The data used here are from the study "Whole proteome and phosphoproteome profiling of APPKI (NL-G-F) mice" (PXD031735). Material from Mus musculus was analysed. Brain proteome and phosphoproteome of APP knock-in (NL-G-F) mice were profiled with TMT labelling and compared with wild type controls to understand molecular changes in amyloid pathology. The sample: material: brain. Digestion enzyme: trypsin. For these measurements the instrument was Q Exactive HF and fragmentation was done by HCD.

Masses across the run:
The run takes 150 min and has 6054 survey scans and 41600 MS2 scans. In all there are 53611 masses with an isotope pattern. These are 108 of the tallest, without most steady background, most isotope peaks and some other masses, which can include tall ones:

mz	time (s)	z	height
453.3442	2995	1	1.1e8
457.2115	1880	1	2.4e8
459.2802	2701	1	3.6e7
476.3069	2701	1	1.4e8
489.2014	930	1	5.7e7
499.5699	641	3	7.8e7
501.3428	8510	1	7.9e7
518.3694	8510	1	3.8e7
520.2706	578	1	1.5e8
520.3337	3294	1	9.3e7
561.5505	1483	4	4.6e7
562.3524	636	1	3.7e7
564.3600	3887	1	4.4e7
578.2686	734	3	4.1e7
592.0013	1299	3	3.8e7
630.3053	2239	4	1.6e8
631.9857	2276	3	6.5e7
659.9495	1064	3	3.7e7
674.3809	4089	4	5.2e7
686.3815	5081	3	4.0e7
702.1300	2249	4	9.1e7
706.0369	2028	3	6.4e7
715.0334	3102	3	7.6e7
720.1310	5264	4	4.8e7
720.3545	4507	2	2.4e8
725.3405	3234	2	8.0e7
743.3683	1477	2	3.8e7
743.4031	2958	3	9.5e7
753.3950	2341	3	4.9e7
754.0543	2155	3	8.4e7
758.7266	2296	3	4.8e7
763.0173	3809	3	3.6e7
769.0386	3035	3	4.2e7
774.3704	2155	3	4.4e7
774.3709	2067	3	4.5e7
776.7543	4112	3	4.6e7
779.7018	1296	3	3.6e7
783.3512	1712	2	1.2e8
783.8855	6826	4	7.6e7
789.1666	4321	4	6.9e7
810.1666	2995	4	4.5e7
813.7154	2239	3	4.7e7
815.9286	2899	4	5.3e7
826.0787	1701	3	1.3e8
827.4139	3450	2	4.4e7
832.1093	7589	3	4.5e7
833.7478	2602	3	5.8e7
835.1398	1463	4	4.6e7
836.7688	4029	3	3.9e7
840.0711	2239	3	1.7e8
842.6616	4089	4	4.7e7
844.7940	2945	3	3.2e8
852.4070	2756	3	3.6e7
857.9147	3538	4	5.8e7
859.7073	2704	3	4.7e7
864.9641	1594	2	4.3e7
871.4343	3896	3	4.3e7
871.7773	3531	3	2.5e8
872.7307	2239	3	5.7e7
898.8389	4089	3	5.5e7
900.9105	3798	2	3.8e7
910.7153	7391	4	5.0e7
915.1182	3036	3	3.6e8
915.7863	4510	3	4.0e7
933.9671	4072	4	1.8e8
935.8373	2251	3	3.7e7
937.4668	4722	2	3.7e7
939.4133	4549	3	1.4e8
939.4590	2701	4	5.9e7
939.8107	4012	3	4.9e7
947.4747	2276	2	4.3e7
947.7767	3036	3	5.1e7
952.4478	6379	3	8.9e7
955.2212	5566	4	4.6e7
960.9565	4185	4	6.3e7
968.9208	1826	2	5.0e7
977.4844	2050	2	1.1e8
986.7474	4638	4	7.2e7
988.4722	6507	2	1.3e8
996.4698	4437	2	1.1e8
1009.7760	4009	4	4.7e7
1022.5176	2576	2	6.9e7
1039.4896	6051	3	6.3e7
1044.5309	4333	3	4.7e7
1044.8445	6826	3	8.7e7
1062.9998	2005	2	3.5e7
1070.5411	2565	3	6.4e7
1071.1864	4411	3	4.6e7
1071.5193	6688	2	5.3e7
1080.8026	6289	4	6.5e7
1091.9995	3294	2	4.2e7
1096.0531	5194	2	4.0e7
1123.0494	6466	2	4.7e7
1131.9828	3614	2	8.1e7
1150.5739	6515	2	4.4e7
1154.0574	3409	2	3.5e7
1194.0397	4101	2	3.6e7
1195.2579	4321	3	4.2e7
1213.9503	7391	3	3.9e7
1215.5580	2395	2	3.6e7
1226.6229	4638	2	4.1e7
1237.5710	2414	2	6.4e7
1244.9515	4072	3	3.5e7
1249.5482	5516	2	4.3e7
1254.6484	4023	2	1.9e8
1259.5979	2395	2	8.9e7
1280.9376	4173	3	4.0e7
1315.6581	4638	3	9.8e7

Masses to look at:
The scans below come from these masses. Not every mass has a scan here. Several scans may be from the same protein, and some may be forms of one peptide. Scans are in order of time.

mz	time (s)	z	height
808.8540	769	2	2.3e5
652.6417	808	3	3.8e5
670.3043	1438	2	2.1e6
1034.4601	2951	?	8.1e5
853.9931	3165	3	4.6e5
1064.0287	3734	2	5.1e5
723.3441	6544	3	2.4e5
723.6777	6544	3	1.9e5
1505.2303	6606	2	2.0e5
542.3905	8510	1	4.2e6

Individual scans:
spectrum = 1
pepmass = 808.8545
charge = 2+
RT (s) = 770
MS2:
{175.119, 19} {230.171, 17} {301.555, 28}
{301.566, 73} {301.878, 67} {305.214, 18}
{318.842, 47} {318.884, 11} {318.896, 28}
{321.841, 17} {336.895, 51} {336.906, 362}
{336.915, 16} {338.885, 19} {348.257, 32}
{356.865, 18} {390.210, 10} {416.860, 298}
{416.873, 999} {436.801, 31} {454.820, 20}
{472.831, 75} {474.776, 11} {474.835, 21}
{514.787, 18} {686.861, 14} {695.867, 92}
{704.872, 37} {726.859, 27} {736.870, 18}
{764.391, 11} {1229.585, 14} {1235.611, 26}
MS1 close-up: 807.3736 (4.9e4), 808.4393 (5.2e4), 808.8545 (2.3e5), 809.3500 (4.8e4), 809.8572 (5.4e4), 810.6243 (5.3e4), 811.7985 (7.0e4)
Call: (tmtpro)-M(ox)SM(ox)S(ph)SISSGSAR - low; alternatively (tmtpro)-M(ox)S(ph)M(ox)SSISSGSAR - low
Assignments under the best match: 175.119 y1+, 305.214 tag ion, 390.210 y4+, 764.391 y8+

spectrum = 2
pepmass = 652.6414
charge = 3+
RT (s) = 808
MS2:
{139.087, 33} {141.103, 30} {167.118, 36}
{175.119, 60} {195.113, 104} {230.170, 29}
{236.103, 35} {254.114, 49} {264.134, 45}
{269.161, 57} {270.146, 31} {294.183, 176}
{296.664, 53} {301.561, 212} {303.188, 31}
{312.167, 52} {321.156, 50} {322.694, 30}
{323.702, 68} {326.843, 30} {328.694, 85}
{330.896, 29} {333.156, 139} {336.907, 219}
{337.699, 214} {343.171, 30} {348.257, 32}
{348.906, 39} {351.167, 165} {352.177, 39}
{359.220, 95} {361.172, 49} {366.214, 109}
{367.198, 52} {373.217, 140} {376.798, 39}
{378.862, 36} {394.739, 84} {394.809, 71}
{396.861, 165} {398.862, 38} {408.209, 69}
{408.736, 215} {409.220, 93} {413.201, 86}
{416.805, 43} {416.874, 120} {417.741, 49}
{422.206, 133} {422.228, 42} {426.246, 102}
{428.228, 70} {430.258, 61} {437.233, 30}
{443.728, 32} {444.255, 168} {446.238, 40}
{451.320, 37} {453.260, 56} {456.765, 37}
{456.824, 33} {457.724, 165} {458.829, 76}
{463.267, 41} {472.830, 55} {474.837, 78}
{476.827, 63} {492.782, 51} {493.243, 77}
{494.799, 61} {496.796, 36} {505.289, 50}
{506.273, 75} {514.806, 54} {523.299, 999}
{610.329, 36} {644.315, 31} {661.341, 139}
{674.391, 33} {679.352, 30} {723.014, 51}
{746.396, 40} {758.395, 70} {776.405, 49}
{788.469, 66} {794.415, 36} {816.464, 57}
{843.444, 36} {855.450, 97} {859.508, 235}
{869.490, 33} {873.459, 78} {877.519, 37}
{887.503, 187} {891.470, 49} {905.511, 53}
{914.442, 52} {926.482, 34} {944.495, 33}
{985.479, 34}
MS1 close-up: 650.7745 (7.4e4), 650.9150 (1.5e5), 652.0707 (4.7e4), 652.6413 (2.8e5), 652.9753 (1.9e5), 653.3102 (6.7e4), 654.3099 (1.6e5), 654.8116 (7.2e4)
Call: (tmtpro)-RGS(ph)SAAAPPSS(ph)PPPGR - low; alternatively (tmtpro)-RGS(ph)SAAAPPS(ph)SPPPGR - very low; alternatively (tmtpro)-RGSS(ph)AAAPPSS(ph)PPPGR - very low
Assignments under the best match: 167.118 internal-PP-CO, 175.119 y1+, 195.113 internal-PP, 294.183 b3-H3PO4++, 296.664 y6-H3PO4++, 312.167 y3-NH3+, 337.699 b4-H3PO4++, 343.171 b3++, 373.217 b5-H3PO4++, 408.736 b6-H3PO4++, 409.220 y4-NH3+, 413.201 b5-H2O++, 422.206 b5++, 426.246 y4+, 437.233 y9-H3PO4++, 444.255 b7-H3PO4++, 457.724 b6++, 492.782 b8-H3PO4++, 493.243 b7++, 506.273 y5-NH3+, 523.299 y5+, 674.391 b4-H3PO4+, 679.352 y7-H3PO4+, 776.405 y8-H3PO4+, 816.464 b6-H3PO4+, 873.459 y9-H3PO4+, 887.503 b7-H3PO4+, 914.442 b6+, 944.495 y10-H3PO4+, 985.479 b7+

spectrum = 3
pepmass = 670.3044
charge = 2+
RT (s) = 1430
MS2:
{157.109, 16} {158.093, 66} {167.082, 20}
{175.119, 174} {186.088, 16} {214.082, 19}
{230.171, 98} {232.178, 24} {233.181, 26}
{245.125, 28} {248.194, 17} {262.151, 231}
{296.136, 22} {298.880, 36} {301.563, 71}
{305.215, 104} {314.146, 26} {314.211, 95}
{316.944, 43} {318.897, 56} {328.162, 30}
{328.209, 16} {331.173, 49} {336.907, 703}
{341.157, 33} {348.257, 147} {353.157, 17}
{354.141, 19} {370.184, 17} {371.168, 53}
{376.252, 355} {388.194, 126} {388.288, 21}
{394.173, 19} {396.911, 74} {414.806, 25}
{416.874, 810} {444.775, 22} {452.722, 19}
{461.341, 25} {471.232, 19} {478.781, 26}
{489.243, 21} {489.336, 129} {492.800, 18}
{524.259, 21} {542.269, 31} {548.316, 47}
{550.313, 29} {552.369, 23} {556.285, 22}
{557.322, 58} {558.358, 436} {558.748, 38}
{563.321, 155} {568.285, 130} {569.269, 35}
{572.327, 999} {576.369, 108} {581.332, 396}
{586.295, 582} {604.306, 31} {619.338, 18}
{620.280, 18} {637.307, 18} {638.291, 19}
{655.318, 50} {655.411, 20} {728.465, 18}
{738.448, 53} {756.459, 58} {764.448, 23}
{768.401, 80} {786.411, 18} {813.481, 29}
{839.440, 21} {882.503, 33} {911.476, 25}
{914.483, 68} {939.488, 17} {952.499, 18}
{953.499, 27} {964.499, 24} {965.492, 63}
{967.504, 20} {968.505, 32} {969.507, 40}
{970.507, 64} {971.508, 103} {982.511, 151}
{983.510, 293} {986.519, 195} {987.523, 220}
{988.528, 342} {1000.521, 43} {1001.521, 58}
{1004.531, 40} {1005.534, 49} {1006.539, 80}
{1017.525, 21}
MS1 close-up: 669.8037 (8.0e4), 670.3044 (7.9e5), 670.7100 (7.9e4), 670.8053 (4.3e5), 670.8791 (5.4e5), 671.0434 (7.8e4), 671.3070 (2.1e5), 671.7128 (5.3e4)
Call: (tmtpro)-ALS(ph)PTGS(ph)SR - high; alternatively (tmtpro)-ALS(ph)PTGSS(ph)R - very low
Assignments under the best match: 157.109 y1-H2O+, 158.093 y1-NH3+, 175.119 y1+, 245.125 y2-NH3+, 262.151 y2+, 305.215 tag ion, 331.173 y3-H3PO4+, 348.257 a1+, 376.252 b1+, 388.194 y4-H3PO4+, 461.341 a2+, 489.243 y5-H3PO4+, 489.336 b2+, 558.358 b3-H3PO4+, 586.295 y6-H3PO4+, 655.411 b4-H3PO4+, 756.459 b5-H3PO4+, 813.481 b6-H3PO4+

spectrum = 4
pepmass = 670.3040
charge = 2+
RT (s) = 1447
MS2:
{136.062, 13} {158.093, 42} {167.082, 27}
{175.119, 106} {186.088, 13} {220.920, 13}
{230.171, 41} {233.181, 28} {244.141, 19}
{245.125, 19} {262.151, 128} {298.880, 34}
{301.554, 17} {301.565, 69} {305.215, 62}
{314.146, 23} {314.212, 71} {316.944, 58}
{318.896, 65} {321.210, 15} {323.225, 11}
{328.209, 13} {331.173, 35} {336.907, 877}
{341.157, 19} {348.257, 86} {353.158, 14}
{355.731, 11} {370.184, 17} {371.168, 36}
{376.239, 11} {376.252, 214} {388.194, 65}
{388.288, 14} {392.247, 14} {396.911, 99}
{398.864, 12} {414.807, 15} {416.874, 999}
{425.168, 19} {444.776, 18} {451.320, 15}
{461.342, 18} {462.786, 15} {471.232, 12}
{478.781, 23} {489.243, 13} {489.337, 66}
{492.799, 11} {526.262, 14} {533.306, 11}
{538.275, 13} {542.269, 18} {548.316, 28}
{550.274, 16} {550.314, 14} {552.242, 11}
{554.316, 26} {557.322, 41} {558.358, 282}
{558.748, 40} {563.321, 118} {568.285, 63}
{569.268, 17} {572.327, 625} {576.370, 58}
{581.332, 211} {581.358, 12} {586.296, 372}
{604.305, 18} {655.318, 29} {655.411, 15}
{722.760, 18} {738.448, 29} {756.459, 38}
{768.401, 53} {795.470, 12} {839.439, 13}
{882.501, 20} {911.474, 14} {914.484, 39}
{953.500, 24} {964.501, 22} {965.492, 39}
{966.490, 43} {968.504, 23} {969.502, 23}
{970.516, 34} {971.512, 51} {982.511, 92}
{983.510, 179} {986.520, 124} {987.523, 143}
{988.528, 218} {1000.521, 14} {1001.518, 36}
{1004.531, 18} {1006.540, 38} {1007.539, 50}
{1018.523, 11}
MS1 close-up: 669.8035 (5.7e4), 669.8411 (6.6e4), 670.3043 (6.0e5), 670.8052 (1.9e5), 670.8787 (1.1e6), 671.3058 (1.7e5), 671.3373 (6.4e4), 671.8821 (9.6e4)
The same precursor as scan 3 and at about the same time. The peaks in common include scan 3's b1+, b2+, y1+ and y2+.
Call: (tmtpro)-ALS(ph)PTGS(ph)SR - high; alternatively (tmtpro)-ALS(ph)PTGSS(ph)R - very low
Assignments under the best match: 158.093 y1-NH3+, 175.119 y1+, 244.141 y2-H2O+, 245.125 y2-NH3+, 262.151 y2+, 305.215 tag ion, 331.173 y3-H3PO4+, 348.257 a1+, 376.252 b1+, 388.194 y4-H3PO4+, 461.342 a2+, 489.243 y5-H3PO4+, 489.337 b2+, 558.358 b3-H3PO4+, 586.296 y6-H3PO4+, 655.411 b4-H3PO4+, 756.459 b5-H3PO4+

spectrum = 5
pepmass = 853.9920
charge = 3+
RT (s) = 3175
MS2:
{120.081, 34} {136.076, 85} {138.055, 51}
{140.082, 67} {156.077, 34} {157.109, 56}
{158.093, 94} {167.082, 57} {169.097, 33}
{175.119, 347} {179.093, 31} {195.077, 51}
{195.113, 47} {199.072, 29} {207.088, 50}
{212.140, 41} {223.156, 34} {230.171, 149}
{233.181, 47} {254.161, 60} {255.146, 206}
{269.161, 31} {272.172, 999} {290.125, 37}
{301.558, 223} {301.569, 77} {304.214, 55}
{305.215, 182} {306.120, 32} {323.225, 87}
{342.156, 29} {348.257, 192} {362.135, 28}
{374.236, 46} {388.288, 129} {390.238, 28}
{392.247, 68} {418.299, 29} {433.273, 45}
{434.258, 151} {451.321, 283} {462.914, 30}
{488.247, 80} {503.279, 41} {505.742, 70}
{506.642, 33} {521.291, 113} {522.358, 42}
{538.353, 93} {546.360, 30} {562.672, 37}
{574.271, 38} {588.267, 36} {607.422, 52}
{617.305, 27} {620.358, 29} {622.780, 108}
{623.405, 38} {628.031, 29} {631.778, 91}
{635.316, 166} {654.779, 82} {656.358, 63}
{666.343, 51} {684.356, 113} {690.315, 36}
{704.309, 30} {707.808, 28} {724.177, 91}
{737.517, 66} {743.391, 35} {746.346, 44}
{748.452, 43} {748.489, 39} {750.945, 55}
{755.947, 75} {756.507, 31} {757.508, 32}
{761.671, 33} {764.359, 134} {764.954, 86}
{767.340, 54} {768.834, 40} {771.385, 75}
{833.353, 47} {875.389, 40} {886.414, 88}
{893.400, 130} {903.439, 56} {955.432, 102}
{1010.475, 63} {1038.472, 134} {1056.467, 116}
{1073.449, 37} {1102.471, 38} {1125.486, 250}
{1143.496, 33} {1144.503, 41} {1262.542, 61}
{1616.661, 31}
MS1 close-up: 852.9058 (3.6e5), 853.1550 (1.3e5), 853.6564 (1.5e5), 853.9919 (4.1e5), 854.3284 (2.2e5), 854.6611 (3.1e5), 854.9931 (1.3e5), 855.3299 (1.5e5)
Call: (tmtpro)-ESYSDS(ph)M(ox)HS(ph)YEEFSEPR - very high
Assignments: 120.081 F immonium, 136.076 Y immonium, 157.109 y1-H2O+, 158.093 y1-NH3+, 175.119 y1+, 254.161 y2-H2O+, 255.146 y2-NH3+, 272.172 y2+, 305.215 tag ion, 434.258 b1+, 488.247 y4+, 503.279 b2-H2O+, 521.291 b2+, 617.305 y5-H2O+, 631.778 y10-H3PO4++, 635.316 y5+, 656.358 a3+, 666.343 b3-H2O+, 684.356 b3+, 743.391 a4+, 746.346 y6-H2O+, 764.359 y6+, 771.385 b4+, 875.389 y7-H2O+, 886.414 b5+, 893.400 y7+, 955.432 b6-H3PO4+, 1056.467 y8+, 1102.471 b7-H3PO4+, 1125.486 y9-H3PO4+, 1262.542 y10-H3PO4+

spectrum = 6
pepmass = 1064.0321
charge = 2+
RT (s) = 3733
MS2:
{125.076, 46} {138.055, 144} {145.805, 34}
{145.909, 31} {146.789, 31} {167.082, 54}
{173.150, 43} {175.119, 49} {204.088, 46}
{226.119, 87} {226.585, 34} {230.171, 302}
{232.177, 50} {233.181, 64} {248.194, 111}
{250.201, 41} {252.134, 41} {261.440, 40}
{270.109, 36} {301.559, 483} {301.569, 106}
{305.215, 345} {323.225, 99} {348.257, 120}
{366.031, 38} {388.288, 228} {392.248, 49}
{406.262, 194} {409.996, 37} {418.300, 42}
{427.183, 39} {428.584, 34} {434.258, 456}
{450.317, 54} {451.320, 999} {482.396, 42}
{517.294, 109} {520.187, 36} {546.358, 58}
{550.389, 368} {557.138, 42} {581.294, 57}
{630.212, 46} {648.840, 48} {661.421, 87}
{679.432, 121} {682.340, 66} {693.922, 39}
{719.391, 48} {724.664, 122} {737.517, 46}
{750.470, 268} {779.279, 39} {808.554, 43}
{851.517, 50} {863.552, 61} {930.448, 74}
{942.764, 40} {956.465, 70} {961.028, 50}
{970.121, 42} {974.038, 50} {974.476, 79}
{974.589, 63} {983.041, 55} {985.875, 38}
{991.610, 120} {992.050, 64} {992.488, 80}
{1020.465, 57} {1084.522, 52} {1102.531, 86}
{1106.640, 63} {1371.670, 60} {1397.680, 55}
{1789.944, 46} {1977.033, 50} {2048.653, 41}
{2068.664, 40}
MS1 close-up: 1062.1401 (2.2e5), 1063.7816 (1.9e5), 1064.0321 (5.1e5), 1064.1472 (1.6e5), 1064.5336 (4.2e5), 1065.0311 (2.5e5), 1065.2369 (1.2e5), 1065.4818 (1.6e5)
Call: (tmtpro)-EM(ox)TT(ph)SADQIAEVK(tmtpro) - low; alternatively (tmtpro)-EM(ox)TTS(ph)ADQIAEVK(tmtpro) - low
Assignments under the best match: 305.215 tag ion, 406.262 a1+, 434.258 b1+, 451.320 y1+, 517.294 b2-CH4SO+, 550.389 y2+, 581.294 b2+, 661.421 y3-H2O+, 679.432 y3+, 682.340 b3+, 750.470 y4+, 863.552 y5+, 974.589 y6-NH3+, 991.610 y6+, 1106.640 y7+

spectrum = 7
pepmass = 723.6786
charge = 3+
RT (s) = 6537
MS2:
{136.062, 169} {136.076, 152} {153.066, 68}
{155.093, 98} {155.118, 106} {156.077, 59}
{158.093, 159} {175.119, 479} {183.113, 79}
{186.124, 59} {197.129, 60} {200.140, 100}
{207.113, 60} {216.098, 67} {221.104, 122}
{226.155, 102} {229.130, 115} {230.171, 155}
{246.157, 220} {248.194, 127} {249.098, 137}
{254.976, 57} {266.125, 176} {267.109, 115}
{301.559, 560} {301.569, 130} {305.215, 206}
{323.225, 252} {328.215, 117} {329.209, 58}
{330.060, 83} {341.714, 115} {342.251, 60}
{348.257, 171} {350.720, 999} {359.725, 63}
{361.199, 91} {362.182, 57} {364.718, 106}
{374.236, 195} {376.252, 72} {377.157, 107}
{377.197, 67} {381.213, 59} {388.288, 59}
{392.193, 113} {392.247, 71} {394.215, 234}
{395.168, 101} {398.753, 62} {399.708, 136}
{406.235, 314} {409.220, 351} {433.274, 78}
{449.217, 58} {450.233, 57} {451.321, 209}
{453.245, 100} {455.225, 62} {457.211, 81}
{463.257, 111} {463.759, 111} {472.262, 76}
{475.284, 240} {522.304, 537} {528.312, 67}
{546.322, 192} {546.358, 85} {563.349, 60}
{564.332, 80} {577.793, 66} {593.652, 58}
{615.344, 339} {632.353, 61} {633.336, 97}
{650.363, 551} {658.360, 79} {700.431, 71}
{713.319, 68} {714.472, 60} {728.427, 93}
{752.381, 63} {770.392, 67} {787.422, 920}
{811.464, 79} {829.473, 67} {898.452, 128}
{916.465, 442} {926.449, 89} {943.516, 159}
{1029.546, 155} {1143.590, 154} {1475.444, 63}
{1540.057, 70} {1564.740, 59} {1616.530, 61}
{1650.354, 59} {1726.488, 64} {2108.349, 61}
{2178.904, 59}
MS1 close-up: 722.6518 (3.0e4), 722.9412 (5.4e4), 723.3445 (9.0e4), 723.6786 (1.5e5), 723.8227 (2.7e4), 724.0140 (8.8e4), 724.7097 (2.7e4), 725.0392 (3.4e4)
Call: (tmtpro)-ST(ph)AS(ph)LTNLEHQIYAR with an M+1 precursor - moderate; alternatively (tmtpro)-ST(ph)ASLT(ph)NLEHQIYAR with an M+1 precursor - very low; alternatively (tmtpro)-STAS(ph)LT(ph)NLEHQIYAR with an M+1 precursor - very low; alternatively (tmtpro)-S(ph)TAS(ph)LTNLEHQIYAR with an M+1 precursor - very low
Assignments under the best match: 136.076 Y immonium, 158.093 y1-NH3+, 175.119 y1+, 229.130 y2-NH3+, 246.157 y2+, 305.215 tag ion, 377.157 internal-EHQ-H2O, 392.193 y3-NH3+, 392.247 b1+, 394.215 y6++, 395.168 internal-EHQ, 409.220 y3+, 475.284 b2-H3PO4+, 522.304 y4+, 546.322 b3-H3PO4+, 633.336 y5-NH3+, 650.363 y5+, 713.319 b4-H3PO4+, 770.392 y6-NH3+, 787.422 y6+, 898.452 y7-H2O+, 916.465 y7+, 1029.546 y8+, 1143.590 y9+

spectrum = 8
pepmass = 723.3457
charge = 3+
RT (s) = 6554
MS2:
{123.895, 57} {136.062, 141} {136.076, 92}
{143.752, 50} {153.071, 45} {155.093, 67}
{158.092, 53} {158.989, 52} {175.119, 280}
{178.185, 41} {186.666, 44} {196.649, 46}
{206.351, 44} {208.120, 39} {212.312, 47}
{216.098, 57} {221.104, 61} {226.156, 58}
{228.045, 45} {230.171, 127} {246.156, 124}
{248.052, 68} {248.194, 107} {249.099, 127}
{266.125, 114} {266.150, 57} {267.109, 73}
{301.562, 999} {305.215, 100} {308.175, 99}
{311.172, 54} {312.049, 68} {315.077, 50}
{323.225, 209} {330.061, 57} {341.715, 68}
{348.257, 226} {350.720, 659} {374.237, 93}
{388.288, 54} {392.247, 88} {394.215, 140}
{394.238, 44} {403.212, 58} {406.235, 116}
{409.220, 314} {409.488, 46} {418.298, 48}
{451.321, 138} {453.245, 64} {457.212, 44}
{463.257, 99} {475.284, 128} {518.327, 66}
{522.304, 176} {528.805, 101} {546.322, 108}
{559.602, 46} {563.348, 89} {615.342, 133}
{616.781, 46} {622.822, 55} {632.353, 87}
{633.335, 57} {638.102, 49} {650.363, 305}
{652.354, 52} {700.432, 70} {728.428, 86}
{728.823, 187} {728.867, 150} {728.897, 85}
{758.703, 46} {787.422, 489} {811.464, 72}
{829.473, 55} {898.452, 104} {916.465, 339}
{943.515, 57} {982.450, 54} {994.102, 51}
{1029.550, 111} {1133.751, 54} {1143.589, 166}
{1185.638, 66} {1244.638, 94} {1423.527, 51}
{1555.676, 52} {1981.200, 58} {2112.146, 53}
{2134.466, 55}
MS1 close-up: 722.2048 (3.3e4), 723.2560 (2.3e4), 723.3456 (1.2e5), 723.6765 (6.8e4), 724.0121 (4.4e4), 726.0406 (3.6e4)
Call: (tmtpro)-ST(ph)AS(ph)LTNLEHQIYAR - high; alternatively (tmtpro)-S(ph)TAS(ph)LTNLEHQIYAR - very low
Assignments under the best match: 136.076 Y immonium, 158.092 y1-NH3+, 175.119 y1+, 246.156 y2+, 305.215 tag ion, 392.247 b1+, 394.215 y6++, 409.220 y3+, 475.284 b2-H3PO4+, 522.304 y4+, 546.322 b3-H3PO4+, 622.822 y10++, 633.335 y5-NH3+, 650.363 y5+, 787.422 y6+, 898.452 y7-H2O+, 916.465 y7+, 1029.550 y8+, 1143.589 y9+, 1244.638 y10+

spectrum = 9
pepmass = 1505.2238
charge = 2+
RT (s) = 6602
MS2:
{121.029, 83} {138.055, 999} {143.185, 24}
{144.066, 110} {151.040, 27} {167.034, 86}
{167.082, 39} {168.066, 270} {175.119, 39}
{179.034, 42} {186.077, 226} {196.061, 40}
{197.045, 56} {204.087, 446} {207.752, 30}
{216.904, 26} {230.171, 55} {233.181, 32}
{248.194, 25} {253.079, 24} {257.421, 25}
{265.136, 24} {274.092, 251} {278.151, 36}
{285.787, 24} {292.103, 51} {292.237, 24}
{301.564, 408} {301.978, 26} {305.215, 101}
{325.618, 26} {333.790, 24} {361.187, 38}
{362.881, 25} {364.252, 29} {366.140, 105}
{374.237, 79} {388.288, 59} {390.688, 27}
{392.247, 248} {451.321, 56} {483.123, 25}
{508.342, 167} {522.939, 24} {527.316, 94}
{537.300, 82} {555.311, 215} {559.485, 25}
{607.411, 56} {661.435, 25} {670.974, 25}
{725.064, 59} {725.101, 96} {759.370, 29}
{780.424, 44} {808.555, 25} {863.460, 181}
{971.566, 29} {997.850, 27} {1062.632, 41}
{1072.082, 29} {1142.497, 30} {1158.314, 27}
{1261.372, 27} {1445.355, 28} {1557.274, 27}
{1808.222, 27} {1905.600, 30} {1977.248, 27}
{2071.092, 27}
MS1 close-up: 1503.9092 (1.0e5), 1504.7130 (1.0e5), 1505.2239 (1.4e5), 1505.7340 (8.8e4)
Call: (tmtpro)-SYPQT(ph)PPPS(ph)PSVDEPNMLVGK(tmtpro) with an M+1 precursor - low; alternatively (tmtpro)-SYPQT(ph)PPPSPS(ph)VDEPNMLVGK(tmtpro) with an M+1 precursor - low
Assignments under the best match: 305.215 tag ion, 364.252 a1+, 392.247 b1+, 451.321 y1+, 508.342 y2+, 527.316 a2+, 537.300 b2-H2O+, 555.311 b2+, 607.411 y3+, 780.424 b4+, 863.460 b5-H3PO4+, 1062.632 y7+

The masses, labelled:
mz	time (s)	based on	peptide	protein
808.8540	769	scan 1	(tmtpro)-M(ox)SM(ox)S(ph)SISSGSAR (site uncertain)	Stk32c
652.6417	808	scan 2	(tmtpro)-RGS(ph)SAAAPPSS(ph)PPPGR (site uncertain)	Stk32c
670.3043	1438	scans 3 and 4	(tmtpro)-ALS(ph)PTGS(ph)SR (site uncertain)	Unc13a
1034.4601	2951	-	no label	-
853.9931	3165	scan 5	(tmtpro)-ESYSDS(ph)M(ox)HS(ph)YEEFSEPR	Unc13a
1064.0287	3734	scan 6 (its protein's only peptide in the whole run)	(tmtpro)-EM(ox)TT(ph)SADQIAEVK(tmtpro) (site uncertain)	Ssh2 (rests on one peptide)
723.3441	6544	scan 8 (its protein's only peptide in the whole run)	(tmtpro)-ST(ph)AS(ph)LTNLEHQIYAR (site uncertain)	Vps13d (rests on one peptide)
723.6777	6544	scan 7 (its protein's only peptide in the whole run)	(tmtpro)-ST(ph)AS(ph)LTNLEHQIYAR with an M+1 precursor (site uncertain)	Vps13d (rests on one peptide)
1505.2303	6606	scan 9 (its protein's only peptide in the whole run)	(tmtpro)-SYPQT(ph)PPPS(ph)PSVDEPNMLVGK(tmtpro) with an M+1 precursor (site uncertain)	Vps13d (rests on one peptide)
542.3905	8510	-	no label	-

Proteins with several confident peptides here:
- Scans 1 and 2: 2 peptides of Serine/threonine-protein kinase 32C (Stk32c, Q8QZV4). These scans cover residues 8-23 and 68-79 of its 488 residues.
- Scans 3, 4 and 5: 2 peptides of Protein unc-13 homolog A (Unc13a, Q4KUS2). These scans cover residues 236-261 of its 1712 residues.
- Scans 7, 8 and 9: 2 peptides of Vacuolar protein sorting 13D (Vps13d, B1ART2). These scans cover residues 1758-1778 and 2862-2876 of its 4390 residues.